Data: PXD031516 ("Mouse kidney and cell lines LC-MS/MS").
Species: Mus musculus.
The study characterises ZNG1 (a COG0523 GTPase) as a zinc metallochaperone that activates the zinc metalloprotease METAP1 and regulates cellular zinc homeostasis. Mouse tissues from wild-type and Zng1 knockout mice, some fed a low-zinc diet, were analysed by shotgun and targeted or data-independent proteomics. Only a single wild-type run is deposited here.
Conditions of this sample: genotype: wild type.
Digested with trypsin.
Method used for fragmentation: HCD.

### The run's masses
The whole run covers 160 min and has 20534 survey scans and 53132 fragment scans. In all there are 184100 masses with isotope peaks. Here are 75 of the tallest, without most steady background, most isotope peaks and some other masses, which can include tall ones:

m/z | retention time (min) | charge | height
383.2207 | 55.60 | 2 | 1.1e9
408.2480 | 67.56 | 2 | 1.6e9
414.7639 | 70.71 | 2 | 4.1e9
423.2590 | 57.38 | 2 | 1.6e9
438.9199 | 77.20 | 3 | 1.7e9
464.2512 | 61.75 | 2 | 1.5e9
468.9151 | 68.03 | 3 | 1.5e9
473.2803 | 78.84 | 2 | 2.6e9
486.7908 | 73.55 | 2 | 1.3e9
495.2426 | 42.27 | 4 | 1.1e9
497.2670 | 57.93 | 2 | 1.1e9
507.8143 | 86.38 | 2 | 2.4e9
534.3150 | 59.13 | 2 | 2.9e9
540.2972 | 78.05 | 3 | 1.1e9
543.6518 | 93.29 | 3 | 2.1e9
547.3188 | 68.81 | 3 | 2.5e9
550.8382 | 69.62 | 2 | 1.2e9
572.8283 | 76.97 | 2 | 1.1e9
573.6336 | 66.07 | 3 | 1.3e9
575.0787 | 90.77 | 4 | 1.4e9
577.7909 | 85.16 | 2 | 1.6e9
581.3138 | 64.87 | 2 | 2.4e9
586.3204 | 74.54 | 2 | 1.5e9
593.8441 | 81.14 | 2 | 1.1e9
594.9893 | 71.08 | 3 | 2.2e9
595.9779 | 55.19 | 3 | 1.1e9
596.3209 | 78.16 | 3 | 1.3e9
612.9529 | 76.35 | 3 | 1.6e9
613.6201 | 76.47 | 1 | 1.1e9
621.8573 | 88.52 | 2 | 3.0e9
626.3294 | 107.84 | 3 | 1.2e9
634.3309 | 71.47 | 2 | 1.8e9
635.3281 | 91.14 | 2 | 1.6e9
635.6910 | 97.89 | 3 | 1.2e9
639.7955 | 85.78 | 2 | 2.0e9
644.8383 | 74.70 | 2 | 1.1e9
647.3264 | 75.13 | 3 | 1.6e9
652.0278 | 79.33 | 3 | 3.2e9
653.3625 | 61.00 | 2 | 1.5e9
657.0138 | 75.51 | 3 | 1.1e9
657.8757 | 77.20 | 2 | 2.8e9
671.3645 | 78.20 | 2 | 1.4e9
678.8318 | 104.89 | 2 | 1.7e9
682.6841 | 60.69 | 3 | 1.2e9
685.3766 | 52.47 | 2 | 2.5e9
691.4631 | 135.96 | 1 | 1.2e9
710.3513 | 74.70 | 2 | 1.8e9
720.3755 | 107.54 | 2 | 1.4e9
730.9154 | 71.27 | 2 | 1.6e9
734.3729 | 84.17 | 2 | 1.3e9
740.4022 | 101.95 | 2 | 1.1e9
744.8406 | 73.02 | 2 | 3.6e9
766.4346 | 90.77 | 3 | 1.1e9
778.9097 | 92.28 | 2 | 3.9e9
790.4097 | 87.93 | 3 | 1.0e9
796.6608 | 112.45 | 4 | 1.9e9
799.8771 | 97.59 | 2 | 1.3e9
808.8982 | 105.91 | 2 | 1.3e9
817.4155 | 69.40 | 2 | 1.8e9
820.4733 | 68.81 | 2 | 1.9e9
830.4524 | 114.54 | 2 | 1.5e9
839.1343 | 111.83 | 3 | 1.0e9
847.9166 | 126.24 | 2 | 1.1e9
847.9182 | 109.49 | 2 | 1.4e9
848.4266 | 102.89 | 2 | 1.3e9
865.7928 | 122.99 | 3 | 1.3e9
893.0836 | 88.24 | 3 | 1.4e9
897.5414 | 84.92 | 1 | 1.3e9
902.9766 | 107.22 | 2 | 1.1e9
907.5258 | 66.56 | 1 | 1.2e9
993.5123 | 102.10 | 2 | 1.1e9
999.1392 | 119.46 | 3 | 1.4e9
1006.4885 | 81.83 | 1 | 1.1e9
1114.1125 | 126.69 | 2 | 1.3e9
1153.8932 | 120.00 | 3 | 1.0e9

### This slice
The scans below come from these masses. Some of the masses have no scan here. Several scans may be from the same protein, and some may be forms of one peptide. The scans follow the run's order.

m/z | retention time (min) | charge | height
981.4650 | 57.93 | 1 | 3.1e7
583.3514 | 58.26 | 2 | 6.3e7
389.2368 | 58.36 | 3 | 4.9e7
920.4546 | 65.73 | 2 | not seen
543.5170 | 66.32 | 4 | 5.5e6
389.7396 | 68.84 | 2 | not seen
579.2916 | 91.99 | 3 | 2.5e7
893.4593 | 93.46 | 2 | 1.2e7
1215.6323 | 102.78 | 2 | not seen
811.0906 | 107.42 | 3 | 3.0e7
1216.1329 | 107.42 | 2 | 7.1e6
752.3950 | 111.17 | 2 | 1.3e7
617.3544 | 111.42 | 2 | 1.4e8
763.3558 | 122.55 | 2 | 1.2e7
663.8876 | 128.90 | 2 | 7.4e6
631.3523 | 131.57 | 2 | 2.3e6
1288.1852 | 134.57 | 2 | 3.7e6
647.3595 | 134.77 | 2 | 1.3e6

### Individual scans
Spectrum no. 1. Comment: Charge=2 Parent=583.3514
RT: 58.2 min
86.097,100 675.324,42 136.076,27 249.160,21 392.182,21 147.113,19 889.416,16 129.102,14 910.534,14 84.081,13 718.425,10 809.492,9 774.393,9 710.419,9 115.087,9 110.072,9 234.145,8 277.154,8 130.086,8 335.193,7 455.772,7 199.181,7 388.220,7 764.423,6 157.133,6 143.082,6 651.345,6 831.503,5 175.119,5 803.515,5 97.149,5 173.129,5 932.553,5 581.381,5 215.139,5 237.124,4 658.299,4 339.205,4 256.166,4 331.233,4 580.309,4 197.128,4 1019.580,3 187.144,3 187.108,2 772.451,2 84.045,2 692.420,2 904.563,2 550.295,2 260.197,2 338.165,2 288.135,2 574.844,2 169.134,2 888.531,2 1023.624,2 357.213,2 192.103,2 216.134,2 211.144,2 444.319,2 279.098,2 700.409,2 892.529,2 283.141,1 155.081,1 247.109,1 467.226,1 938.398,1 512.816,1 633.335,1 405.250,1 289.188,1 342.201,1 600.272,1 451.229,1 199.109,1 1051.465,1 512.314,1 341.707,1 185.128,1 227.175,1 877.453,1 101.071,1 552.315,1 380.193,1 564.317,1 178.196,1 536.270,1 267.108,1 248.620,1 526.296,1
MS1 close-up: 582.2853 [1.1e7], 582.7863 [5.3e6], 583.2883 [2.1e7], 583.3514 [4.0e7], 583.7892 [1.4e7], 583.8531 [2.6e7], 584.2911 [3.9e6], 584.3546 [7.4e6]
Assigned peaks: 84.045: E-18 immonium; 84.081: K-17 immonium; 86.097: L/I immonium; 110.072: H immonium; 115.087: a2; 129.102: y1-18; 130.086: y1-17; 143.082: b2; 147.113: y1; 256.166: b3; 260.197: y2; 331.233: y3; 339.205: b4-18; 357.213: b4; 380.193: internal EHL; 405.250: y7^2+; 444.319: y4; 451.229: internal EHLA; 455.772: y8^2+; 467.226: internal TVEH; 512.314: y9^2+; 512.816: y9^2+ 13C; 574.844: precursor-17^2+; 581.381: y5; 710.419: y6; 809.492: y7; 892.529: y8-18; 910.534: y8; 1019.580: b10; 1023.624: y9
Candidates:
#1 AAITVEHLAIK (prob. 99%)
Likely interfering peptide: LYDVPANSMR (2+), giving 175.119: y1; 277.154: b2; 392.182: b3; 675.324: y6; 774.393: y7; 889.416: y8

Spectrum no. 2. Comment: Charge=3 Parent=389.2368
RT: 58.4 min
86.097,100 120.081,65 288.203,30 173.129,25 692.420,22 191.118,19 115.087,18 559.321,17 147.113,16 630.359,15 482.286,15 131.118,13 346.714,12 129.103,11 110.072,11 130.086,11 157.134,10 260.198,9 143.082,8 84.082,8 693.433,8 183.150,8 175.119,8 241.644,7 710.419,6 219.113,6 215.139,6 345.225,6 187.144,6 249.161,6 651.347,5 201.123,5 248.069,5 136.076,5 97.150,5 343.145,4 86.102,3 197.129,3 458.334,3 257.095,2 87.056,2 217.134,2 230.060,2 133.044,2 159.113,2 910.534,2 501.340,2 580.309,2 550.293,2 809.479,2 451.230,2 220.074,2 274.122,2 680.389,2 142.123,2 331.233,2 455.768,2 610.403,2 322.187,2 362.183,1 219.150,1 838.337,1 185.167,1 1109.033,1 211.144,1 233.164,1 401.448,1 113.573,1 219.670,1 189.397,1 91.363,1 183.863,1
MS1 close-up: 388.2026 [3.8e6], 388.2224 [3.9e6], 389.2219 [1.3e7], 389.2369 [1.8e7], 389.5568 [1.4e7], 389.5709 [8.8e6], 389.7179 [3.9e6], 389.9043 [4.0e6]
The same neutral mass as scan 1, at another charge and at about the same time. Recurring here: scan 1's b2, y1, y2, y3, y6, y7, y8 and y8^2+.
Assigned peaks: 84.082: K-17 immonium; 86.097: L/I immonium; 110.072: H immonium; 115.087: a2; 129.103: y1-18; 130.086: y1-17; 143.082: b2; 147.113: y1; 260.198: y2; 322.187: internal HLA; 331.233: y3; 346.714: y6-18^2+; 451.230: internal EHLA; 455.768: y8^2+; 710.419: y6; 809.479: y7; 910.534: y8
Candidates:
#1 AAITVEHLAIK (prob. 99%)

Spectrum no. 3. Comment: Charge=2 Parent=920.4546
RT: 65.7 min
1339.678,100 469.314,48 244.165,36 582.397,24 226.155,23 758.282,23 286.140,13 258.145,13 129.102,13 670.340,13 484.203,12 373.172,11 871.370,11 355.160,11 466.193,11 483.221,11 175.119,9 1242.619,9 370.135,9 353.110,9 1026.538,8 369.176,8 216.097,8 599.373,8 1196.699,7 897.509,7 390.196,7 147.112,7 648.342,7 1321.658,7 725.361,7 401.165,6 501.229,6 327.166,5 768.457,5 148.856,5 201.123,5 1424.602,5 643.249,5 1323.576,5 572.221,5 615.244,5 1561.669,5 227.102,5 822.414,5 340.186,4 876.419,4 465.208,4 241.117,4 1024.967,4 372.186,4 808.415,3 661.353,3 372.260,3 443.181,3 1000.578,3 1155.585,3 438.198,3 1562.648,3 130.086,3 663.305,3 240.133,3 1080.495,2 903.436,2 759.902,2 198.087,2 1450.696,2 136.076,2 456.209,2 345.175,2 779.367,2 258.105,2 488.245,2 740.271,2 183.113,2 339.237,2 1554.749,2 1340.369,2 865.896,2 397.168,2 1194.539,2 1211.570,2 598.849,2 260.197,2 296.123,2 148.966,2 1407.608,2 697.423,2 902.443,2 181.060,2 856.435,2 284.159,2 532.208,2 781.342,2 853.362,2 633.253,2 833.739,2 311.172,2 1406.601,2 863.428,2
Assigned peaks: 129.102: y1-18; 130.086: y1-17; 147.112: y1; 183.113: internal LS-18; 198.087: internal SQ-18; 201.123: internal LS; 216.097: internal SQ; 226.155: y2-18; 244.165: y2; 258.145: a3; 286.140: b3; 339.237: internal IPK; 345.175: a4; 355.160: b4-18; 372.260: y3; 373.172: b4; 469.314: y4; 483.221: b5-18; 484.203: b5-17; 501.229: b5; 572.221: internal PSEEE; 582.397: y5; 670.340: y12^2+; 697.423: y6; 725.361: y13-18^2+; 768.457: y7; 897.509: y8; 1026.538: y9; 1155.585: y10; 1242.619: y11; 1321.658: y12-18; 1339.678: y12; 1450.696: y13-17; 1554.749: y14
Candidates:
#1 N[Deamidated]GLSQPSEEEADIPKPK (prob. 85%)

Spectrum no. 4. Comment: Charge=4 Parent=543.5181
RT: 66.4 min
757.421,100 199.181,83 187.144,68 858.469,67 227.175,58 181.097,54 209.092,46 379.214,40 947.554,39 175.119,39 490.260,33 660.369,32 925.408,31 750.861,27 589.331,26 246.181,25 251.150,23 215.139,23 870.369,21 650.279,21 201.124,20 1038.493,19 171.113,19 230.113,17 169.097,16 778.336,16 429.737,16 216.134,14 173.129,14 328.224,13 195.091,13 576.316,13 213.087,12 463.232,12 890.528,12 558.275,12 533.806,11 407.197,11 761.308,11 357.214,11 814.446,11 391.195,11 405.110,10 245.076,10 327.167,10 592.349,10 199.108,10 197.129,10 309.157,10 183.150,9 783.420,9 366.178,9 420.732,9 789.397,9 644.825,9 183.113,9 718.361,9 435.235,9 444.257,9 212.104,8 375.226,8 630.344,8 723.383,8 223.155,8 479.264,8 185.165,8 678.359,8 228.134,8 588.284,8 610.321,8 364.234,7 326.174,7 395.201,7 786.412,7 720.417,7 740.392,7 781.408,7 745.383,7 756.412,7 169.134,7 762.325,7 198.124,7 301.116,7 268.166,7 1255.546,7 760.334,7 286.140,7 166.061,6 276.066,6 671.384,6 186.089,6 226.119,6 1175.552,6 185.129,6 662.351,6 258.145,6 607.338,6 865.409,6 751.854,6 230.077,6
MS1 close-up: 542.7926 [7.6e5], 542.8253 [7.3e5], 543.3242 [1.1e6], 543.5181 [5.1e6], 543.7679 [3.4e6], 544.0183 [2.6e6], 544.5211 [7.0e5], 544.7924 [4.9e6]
Assigned peaks: 199.108: a2; 209.092: b2-18; 246.181: y2; 327.167: b6-18^2+; 357.214: y3-18; 375.226: y3; 490.260: y4; 558.275: b10-18^2+; 588.284: y9^2+; 644.825: y10^2+; 650.279: y5; 750.861: y12^2+; 760.334: y6-18; 761.308: y6-17; 778.336: y6; 865.409: b8-18; 925.408: y7; 1038.493: y8; 1175.552: y9
Candidates:
#1 EPTQSKPDLHLFQC[Carbamidomethyl]DEVK (prob. 99%)

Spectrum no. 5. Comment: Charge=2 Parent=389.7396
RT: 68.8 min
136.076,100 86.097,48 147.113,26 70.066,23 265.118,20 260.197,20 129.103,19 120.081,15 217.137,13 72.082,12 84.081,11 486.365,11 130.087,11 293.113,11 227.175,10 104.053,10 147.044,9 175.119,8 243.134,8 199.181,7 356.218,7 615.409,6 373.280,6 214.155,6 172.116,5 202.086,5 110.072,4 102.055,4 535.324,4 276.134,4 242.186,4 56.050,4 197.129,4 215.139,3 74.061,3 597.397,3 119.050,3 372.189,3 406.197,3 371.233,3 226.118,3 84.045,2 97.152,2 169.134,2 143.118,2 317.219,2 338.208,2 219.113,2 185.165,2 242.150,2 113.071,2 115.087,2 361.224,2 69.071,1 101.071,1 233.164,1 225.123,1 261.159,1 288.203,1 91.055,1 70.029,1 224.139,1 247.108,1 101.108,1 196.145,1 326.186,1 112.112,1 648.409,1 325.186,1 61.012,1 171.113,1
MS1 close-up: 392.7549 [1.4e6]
Assigned peaks: no ion series assigned
Candidates: not identified

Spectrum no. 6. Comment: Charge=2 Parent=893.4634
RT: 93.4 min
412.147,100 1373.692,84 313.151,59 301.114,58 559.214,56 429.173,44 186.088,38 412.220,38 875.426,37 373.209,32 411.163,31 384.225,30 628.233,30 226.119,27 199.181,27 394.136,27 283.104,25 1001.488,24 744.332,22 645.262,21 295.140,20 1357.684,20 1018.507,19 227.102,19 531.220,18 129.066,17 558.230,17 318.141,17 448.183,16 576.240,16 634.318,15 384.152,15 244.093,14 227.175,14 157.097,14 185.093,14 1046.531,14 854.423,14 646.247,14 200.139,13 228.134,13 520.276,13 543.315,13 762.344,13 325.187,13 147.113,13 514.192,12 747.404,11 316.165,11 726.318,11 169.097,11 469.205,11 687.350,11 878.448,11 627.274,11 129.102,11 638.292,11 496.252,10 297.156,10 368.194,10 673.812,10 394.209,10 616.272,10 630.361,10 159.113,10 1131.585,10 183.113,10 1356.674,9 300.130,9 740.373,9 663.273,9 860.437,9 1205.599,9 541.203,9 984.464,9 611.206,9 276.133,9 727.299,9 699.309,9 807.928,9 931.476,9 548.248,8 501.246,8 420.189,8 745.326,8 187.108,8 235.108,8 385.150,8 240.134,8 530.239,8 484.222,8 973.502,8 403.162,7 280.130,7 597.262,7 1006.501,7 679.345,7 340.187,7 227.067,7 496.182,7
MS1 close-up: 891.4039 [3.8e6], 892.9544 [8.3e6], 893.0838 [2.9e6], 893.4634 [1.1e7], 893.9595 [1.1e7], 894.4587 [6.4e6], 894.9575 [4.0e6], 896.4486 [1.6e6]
Assigned peaks: 129.102: y1-18; 147.113: y1; 199.181: a2; 227.175: b2; 501.246: y10-17^2+; 543.315: y5; 679.345: y13^2+; 860.437: y8; 931.476: y9; 1001.488: y10-17; 1018.507: y10; 1131.585: y11; 1357.684: y13
Candidates:
#1 LLSDPELSATESPLADK (prob. 90%)
Likely interfering peptide: SPQVPAAQQMLNFPEK (2+), giving 185.093: b2; 313.151: b3; 373.209: y3; 412.220: b4; 520.276: y4; 634.318: y5; 747.404: y6; 878.448: y7; 1006.501: y8; 1205.599: y10; 1373.692: y12

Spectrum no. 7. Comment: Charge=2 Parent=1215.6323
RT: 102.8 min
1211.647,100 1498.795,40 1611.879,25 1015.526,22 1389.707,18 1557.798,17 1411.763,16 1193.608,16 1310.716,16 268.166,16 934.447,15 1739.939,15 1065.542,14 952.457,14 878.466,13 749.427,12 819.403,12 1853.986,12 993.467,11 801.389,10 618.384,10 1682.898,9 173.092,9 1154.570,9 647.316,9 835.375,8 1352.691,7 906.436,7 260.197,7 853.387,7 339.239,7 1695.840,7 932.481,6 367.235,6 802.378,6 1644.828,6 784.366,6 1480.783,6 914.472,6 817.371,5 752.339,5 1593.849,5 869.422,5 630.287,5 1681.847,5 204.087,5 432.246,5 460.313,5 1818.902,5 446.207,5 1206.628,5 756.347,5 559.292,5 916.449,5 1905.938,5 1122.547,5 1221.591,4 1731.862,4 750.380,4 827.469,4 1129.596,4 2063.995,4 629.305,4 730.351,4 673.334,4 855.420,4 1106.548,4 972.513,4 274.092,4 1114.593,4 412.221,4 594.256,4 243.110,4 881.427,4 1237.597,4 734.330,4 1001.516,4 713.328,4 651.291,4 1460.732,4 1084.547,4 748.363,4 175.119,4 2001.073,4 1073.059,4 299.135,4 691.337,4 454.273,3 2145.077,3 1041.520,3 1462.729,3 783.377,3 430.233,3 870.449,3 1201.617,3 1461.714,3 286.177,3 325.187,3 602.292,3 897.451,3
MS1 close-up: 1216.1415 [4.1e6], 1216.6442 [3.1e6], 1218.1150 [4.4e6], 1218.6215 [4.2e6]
Assigned peaks: 173.092: b2; 243.110: internal NGA; 260.197: y2; 268.166: b3-18; 286.177: b3; 325.187: b4-18; 412.221: b5-18; 430.233: b5; 460.313: y4; 559.292: b6-18; 618.384: y6; 651.291: internal PVHEMG; 673.334: b7-18; 691.337: b7; 730.351: b8-18; 748.363: b8; 749.427: y7; 801.389: b9-18; 802.378: b9-17; 819.403: b9; 878.466: y8; 914.472: b10-18; 932.481: b10; 1015.526: y9; 1073.059: y21^2+; 1114.593: y10; 1129.596: y22^2+; 1201.617: b13-18; 1206.628: precursor-18^2+; 1211.647: y11; 1310.716: y12; 1411.763: y13; 1480.783: y14-18; 1498.795: y14; 1611.879: y15; 1681.847: b17; 1739.939: y17; 1853.986: y18
Candidates:
#1 TAIGSFNGALSTVPVHEMGTTVIK (prob. 90%)

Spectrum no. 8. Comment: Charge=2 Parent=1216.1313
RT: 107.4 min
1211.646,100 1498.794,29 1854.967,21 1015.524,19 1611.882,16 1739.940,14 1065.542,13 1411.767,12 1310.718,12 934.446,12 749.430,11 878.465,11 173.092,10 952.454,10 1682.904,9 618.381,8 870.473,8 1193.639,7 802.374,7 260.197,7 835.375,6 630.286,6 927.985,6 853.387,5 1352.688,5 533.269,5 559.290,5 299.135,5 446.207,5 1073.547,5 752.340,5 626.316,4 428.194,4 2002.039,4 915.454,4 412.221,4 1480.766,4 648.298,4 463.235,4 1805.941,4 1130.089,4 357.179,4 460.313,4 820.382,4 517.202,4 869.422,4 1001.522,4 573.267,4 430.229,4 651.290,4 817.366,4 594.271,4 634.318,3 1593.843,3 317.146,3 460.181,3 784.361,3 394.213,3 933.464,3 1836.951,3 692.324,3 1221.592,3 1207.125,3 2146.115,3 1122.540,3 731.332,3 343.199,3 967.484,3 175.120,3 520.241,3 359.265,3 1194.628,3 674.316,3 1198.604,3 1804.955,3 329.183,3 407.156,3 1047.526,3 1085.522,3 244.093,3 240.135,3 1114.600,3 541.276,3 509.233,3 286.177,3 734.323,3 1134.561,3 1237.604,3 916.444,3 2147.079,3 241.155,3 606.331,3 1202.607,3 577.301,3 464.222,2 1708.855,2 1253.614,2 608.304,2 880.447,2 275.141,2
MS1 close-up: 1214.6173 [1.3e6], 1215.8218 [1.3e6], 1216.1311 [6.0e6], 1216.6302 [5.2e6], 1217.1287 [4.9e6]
Relative to scan 7, the neutral mass is about 1.00 Da heavier. Recurring here: that scan's y9, y10, y11, y12, y13, y14, y15 and y17. Moved by the same mass, divided by the ion's charge: that scan's b7 to 692.324, b9 to 820.382, b10 to 933.464, y18 to 1854.967, y21^2+ to 1073.547.
Assigned peaks: 173.092: b2; 244.093: internal N[Deamidated]GA; 260.197: y2; 286.177: b3; 329.183: internal AIGS; 343.199: b4; 357.179: internal N[Deamidated]GAL; 359.265: y3; 407.156: internal GSFN[Deamidated]; 412.221: b5-18; 430.229: b5; 460.313: y4; 559.290: b6-18; 577.301: b6; 594.271: internal PVHEM; 618.381: y6; 651.290: internal PVHEMG; 674.316: b7-18; 692.324: b7; 731.332: b8-18; 749.430: y7; 802.374: b9-18; 820.382: b9; 870.473: y17^2+; 878.465: y8; 915.454: b10-18; 916.444: b10-17; 927.985: y18^2+; 933.464: b10; 1001.522: y19^2+; 1015.524: y9; 1073.547: y21^2+; 1114.600: y10; 1130.089: y22^2+; 1134.561: b23-17^2+; 1193.639: y11-18; 1194.628: y11-17; 1202.607: b13-18; 1207.125: precursor-18^2+; 1211.646: y11; 1310.718: y12; 1411.767: y13; 1498.794: y14; 1611.882: y15; 1682.904: y16; 1739.940: y17; 1836.951: y18-18; 1854.967: y18; 2002.039: y19
Candidates:
#1 TAIGSFN[Deamidated]GALSTVPVHEMGTTVIK (prob. 99%)

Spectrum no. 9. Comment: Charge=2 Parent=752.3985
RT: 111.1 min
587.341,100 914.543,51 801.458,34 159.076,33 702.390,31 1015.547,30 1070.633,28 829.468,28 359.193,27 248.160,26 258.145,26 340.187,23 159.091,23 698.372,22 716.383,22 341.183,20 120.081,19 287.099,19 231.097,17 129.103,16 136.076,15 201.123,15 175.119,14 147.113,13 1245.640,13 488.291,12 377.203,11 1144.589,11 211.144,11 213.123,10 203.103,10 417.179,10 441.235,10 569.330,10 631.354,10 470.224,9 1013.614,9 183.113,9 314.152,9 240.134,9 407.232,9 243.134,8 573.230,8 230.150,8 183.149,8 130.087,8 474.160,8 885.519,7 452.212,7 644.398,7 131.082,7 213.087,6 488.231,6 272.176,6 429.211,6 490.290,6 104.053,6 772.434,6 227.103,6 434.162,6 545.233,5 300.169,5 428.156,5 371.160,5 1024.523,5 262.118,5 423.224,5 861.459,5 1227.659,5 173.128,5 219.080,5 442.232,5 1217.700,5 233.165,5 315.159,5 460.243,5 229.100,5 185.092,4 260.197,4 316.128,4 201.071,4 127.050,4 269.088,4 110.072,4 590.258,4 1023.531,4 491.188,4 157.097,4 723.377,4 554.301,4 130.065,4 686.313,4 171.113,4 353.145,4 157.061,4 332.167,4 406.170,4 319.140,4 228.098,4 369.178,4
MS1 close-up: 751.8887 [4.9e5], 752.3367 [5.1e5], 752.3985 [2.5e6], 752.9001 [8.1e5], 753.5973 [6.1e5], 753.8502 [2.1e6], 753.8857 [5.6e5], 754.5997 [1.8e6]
Assigned peaks: 120.081: F immonium; 175.119: y1; 269.088: b3-18; 287.099: b3; 300.169: y3-17; 474.160: b5-17; 491.188: b5; 573.230: b6-17; 590.258: b6; 631.354: y6; 686.313: b7-17; 702.390: y7; 801.458: y8; 914.543: y9; 1013.614: y10; 1070.633: y11; 1217.700: y12
Candidates:
#1 NGN[Deamidated]FGVLVATNVAAR (prob. 50%)
#2 N[Deamidated]GNFGVLVATNVAAR (prob. 45%)
Likely interfering peptide: TGVTEWLEPLETK (2+), giving 147.113: y1; 159.076: b2; 248.160: y2; 258.145: b3; 359.193: b4; 377.203: y3; 490.290: y4; 587.341: y5; 716.383: y6; 829.468: y7; 1015.547: y8; 1144.589: y9; 1245.640: y10

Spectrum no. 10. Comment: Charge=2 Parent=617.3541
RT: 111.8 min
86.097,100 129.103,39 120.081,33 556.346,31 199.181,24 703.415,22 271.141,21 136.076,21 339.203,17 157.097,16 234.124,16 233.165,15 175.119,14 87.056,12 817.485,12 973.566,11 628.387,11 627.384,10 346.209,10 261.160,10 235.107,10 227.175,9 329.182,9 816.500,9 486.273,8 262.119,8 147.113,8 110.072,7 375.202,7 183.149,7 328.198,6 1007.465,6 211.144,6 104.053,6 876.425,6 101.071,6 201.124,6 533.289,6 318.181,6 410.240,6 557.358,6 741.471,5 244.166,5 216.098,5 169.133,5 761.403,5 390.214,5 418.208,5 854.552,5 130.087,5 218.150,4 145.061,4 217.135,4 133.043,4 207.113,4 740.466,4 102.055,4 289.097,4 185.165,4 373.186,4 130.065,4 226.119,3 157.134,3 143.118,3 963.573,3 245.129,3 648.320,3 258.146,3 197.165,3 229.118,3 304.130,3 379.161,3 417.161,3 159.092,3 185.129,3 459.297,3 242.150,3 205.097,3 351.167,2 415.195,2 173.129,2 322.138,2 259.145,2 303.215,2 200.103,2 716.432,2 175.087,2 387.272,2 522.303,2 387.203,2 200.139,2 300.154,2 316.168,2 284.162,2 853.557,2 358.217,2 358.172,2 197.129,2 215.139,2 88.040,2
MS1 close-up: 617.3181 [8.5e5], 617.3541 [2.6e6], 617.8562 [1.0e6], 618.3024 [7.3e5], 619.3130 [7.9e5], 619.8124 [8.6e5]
Assigned peaks: 86.097: L/I immonium; 87.056: N immonium; 101.071: Q immonium; 120.081: F immonium; 129.103: a2; 130.087: y1-17; 147.113: y1; 157.097: b2; 183.149: internal PI-28; 200.103: internal QA; 200.139: y2-18; 201.124: y2-17; 211.144: internal PI; 217.135: internal FP-28; 218.150: y2; 233.165: internal FL-28; 234.124: internal NF-28; 242.150: internal IQ; 245.129: internal FP; 261.160: internal FL; 262.119: internal NF; 271.141: b3; 328.198: y3-18; 329.182: y3-17; 339.203: internal PIQ; 346.209: y3; 375.202: internal NFL; 390.214: a4; 410.240: internal PIQA; 418.208: b4; 459.297: y4; 486.273: internal FPIQ; 556.346: y5; 703.415: y6; 816.500: y7; 963.573: y8
Candidates:
#1 GVNFLFPIQAK (prob. 99%)

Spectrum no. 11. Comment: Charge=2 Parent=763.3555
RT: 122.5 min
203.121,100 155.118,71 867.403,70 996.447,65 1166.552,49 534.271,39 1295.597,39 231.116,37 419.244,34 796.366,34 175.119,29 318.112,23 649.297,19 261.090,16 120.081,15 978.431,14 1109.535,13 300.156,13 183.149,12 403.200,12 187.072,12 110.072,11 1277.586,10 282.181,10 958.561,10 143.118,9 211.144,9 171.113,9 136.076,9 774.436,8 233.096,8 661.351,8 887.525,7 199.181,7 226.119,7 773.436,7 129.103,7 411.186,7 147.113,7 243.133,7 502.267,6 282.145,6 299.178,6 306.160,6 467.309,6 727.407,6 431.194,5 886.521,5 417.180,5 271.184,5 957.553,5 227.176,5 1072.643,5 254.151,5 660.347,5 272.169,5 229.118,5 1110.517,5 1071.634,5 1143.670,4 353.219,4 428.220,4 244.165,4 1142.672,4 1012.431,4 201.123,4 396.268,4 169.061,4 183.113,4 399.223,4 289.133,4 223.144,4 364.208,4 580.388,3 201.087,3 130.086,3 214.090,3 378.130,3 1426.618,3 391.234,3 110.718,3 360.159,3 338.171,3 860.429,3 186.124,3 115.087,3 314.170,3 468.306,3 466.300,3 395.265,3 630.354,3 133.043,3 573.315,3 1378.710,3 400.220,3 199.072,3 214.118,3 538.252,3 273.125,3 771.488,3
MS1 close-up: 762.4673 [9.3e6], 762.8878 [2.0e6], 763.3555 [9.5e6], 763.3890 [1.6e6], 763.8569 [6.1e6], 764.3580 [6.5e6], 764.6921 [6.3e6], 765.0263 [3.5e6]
Assigned peaks: 120.081: F immonium; 143.118: internal GL-28; 169.061: internal EG-18; 171.113: internal GL; 175.119: y1; 187.072: internal EG; 201.087: internal EA; 201.123: internal DL-28; 203.121: a2; 229.118: internal DL; 231.116: b2; 233.096: internal ME-28; 243.133: internal LE; 261.090: internal ME; 282.145: internal EGL-18; 289.133: y2-17; 300.156: internal EGL; 306.160: y2; 314.170: internal LEA; 318.112: internal MEG; 360.159: b3; 378.130: internal FDD; 417.180: b4; 419.244: y3; 431.194: internal MEGL; 534.271: y4; 649.297: y5; 796.366: y6; 867.403: y7; 978.431: y8-18; 996.447: y8; 1109.535: y9; 1166.552: y10; 1277.586: y11-18; 1295.597: y11
Candidates:
#1 VMEGLEAFDDLMR (prob. 99%)

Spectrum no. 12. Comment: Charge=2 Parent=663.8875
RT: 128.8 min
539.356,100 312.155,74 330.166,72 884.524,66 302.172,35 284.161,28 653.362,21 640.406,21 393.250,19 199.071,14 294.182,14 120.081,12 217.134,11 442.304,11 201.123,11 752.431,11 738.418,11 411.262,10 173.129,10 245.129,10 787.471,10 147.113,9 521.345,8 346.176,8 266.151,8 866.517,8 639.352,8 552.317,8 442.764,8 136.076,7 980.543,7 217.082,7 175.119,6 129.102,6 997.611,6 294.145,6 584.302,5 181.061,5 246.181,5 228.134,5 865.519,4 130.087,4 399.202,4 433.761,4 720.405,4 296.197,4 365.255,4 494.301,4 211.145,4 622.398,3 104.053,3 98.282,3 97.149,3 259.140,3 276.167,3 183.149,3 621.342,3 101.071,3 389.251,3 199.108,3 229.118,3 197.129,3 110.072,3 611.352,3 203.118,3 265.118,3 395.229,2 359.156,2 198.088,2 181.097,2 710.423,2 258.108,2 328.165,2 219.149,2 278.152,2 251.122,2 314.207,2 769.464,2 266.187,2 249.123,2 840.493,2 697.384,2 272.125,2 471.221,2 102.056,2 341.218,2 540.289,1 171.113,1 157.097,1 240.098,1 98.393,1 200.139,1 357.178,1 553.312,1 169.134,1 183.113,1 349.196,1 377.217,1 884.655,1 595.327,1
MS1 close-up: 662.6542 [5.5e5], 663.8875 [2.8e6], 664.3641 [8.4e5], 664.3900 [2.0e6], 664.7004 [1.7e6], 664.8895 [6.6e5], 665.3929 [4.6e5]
Assigned peaks: 102.056: a1; 120.081: F immonium; 129.102: y1-18; 130.087: y1-17; 147.113: y1; 169.134: internal PV-28; 171.113: internal TP-28; 173.129: internal SI-28; 181.097: internal TP-18; 183.113: internal SI-18; 183.149: internal LP-28; 197.129: internal PV; 199.071: b2-18; 199.108: internal TP; 201.123: internal SI; 211.145: internal LP; 217.082: b2; 217.134: internal PF-28; 245.129: internal PF; 246.181: y2; 249.123: internal FT; 294.182: internal PPV; 296.197: internal PVV; 302.172: a3; 312.155: b3-18; 314.207: internal SIL; 328.165: internal PFT-18; 330.166: b3; 346.176: internal PFT; 393.250: internal PPVV; 395.229: internal TPPV; 411.262: internal SILP; 433.761: y8-18^2+; 442.304: y4; 442.764: y8^2+; 539.356: y5; 622.398: y6-18; 639.352: internal PFTPPV; 640.406: y6; 769.464: y7-18; 787.471: y7; 866.517: y8-18; 884.524: y8; 997.611: y9
Candidates:
#1 [Acetyl]-SSILPFTPPVVK (prob. 99%)

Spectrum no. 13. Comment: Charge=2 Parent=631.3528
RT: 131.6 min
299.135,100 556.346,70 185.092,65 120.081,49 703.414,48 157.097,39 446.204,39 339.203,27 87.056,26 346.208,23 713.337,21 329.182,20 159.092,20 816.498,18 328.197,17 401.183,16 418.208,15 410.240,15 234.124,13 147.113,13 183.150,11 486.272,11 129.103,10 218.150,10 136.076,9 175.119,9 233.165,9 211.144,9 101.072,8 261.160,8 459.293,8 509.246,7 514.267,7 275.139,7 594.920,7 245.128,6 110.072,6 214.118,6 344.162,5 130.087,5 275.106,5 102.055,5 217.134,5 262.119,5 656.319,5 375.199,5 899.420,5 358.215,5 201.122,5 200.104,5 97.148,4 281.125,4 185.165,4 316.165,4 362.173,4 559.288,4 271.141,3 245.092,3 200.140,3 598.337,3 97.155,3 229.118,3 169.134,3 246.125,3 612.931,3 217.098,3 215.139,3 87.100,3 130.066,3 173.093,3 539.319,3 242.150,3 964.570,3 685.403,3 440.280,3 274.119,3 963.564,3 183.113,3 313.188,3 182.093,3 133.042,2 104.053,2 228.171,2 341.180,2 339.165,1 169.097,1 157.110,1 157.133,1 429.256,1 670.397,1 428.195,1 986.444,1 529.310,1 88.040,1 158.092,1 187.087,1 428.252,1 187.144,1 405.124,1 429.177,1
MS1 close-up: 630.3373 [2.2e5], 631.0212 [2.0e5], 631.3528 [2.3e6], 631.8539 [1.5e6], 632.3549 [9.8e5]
Relative to scan 10, the neutral mass is about 28.00 Da heavier. Shared peaks include scan 10's y1, y2, y3, y4, y5, y6, y7 and y8. Shifted by that mass: scan 10's b2 to 185.092, b3 to 299.135, b4 to 446.204.
Assigned peaks: 87.056: N immonium; 101.072: Q immonium; 120.081: F immonium; 129.103: y1-18; 130.087: y1-17; 147.113: y1; 157.097: a2; 183.150: internal PI-28; 185.092: b2; 200.104: internal QA; 200.140: y2-18; 201.122: y2-17; 211.144: internal PI; 214.118: internal VN; 217.134: internal FP-28; 218.150: y2; 233.165: internal FL-28; 234.124: internal NF-28; 242.150: internal IQ; 245.128: internal FP; 261.160: internal FL; 262.119: internal NF; 271.141: a3; 281.125: b3-18; 299.135: b3; 313.188: internal IQA; 328.197: y3-18; 329.182: y3-17; 339.203: internal PIQ; 346.208: y3; 358.215: internal LFP; 410.240: internal PIQA; 418.208: a4; 428.195: b4-18; 429.177: b4-17; 446.204: b4; 459.293: y4; 486.272: internal FPIQ; 556.346: y5; 559.288: b5; 703.414: y6; 816.498: y7; 963.564: y8; 964.570: y8 13C
Candidates:
#1 [Formyl]-GVNFLFPIQAK (prob. 85%)

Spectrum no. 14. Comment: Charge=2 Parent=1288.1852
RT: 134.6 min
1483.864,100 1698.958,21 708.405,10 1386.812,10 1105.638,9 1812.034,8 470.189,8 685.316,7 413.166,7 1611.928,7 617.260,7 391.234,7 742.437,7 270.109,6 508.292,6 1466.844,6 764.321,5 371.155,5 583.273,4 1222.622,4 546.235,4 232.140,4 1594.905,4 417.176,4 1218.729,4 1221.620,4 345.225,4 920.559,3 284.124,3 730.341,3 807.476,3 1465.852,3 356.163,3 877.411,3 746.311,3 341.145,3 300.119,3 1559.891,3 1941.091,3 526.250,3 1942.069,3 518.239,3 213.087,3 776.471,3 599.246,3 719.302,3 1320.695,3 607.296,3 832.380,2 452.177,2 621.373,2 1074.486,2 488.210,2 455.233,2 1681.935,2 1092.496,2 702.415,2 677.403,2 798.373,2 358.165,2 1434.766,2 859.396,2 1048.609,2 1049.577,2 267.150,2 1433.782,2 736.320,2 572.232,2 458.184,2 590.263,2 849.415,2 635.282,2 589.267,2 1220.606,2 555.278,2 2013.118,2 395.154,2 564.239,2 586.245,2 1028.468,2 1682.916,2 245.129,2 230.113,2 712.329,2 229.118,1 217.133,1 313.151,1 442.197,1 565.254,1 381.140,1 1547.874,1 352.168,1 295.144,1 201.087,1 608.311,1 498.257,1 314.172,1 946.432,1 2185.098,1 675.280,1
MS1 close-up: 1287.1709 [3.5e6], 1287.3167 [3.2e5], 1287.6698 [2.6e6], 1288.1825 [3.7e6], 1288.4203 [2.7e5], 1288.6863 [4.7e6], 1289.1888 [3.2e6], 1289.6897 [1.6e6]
Assigned peaks: 201.087: internal AE; 213.087: internal PD; 232.140: y2; 267.150: a2; 270.109: internal GPD; 284.124: internal PDA; 295.144: b2; 313.151: internal SQP; 314.172: internal AEI; 341.145: internal GPDA; 345.225: y3; 352.168: b3; 413.166: internal PDAE; 417.176: internal FGPD; 508.292: y4; 526.250: internal PDAEI; 546.235: b5-18; 564.239: b5; 621.373: y5; 635.282: b6; 708.405: y6; 742.437: y14^2+; 746.311: b7-18; 764.321: b7; 807.476: y7; 849.415: a8; 859.396: b8-18; 877.411: b8; 920.559: y8; 946.432: b9-18; 1048.609: y9; 1074.486: b10-18; 1092.496: b10; 1105.638: y10; 1218.729: y11; 1386.812: y13; 1465.852: y14-18; 1466.844: y14-17; 1483.864: y14; 1594.905: y15-17; 1611.928: y15; 1681.935: y16-17; 1698.958: y16; 1812.034: y17; 1941.091: y18
Candidates:
#1 FFGPDAEISQPPALGQLVSLYLGR (prob. 99%)

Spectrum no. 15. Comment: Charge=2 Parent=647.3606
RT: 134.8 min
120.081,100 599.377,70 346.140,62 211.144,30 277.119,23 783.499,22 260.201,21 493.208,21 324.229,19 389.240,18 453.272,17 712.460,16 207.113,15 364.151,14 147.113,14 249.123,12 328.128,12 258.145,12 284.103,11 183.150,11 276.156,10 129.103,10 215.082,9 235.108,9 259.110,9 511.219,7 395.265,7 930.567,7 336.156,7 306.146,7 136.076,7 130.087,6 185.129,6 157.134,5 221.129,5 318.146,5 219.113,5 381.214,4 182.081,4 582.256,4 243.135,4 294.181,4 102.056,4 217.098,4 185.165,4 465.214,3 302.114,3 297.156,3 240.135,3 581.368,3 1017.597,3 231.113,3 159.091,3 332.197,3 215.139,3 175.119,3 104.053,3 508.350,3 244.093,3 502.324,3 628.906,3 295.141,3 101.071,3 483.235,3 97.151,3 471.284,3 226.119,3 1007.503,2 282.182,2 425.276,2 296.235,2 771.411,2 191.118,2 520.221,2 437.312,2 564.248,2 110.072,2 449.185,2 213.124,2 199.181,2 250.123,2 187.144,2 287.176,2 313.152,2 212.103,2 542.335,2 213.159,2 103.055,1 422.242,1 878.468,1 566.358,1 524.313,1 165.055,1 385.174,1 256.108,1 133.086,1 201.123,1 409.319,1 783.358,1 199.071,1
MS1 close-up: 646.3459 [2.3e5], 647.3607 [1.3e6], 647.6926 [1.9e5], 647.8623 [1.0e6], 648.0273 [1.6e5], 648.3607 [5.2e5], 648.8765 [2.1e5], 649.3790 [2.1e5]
Assigned peaks: 102.056: a1; 120.081: F immonium; 129.103: y1-18; 130.087: y1-17; 147.113: y1; 157.134: internal AI-28; 183.150: internal IP-28; 185.129: internal AI; 191.118: internal FA-28; 207.113: internal FS-28; 211.144: internal IP; 215.139: internal IE-28; 217.098: internal FS-18; 219.113: internal FA; 235.108: internal FS; 243.135: internal IE; 249.123: a2; 258.145: y2-18; 259.110: b2-18; 276.156: y2; 277.119: b2; 282.182: internal AIP; 306.146: internal SFA; 324.229: internal IPL; 332.197: internal FAI; 336.156: a3; 346.140: b3-18; 364.151: b3; 389.240: y3; 395.265: internal AIPL; 437.312: internal IPLI; 453.272: internal PLIE; 493.208: b4-18; 502.324: y4; 511.219: b4; 564.248: b5-18; 581.368: y5-18; 582.256: b5; 599.377: y5; 712.460: y6; 783.499: y7; 930.567: y8; 1017.597: y9
Candidates:
#1 [Formyl]-TFSFAIPLIEK (prob. 90%)

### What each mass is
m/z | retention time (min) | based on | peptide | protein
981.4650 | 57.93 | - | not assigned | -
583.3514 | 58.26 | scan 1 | AAITVEHLAIK | Ddx21
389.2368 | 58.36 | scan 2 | AAITVEHLAIK | Ddx21
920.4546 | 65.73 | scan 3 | N[Deamidated]GLSQPSEEEADIPKPK | Ddx21
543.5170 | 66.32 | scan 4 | EPTQSKPDLHLFQC[Carbamidomethyl]DEVK | Eps8
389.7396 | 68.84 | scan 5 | not assigned | -
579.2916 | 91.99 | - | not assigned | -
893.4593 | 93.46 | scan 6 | LLSDPELSATESPLADK | Bicc1
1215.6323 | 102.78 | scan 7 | TAIGSFNGALSTVPVHEMGTTVIK | Acat2
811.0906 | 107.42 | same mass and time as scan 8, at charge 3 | TAIGSFN[Deamidated]GALSTVPVHEMGTTVIK | Acat2
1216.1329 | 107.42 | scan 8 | TAIGSFN[Deamidated]GALSTVPVHEMGTTVIK | Acat2
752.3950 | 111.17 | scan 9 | NGN[Deamidated]FGVLVATNVAAR (site uncertain) | Ddx21
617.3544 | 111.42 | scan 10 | GVNFLFPIQAK | Ddx21
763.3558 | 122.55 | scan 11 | VMEGLEAFDDLMR | Ptges2
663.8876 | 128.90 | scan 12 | [Acetyl]-SSILPFTPPVVK | Smad2
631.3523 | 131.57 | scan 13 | [Formyl]-GVNFLFPIQAK | Ddx21
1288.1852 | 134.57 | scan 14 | FFGPDAEISQPPALGQLVSLYLGR | Tcf25
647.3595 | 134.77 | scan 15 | [Formyl]-TFSFAIPLIEK | Ddx21

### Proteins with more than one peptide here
- Scans 1, 2, 3, 9, 10, 13 and 15: 5 peptides of Nucleolar RNA helicase 2 (Ddx21, Q9JIK5). These scans cover residues 149-165, 277-287, 309-319, 479-489 and 557-571 of its 851 residues.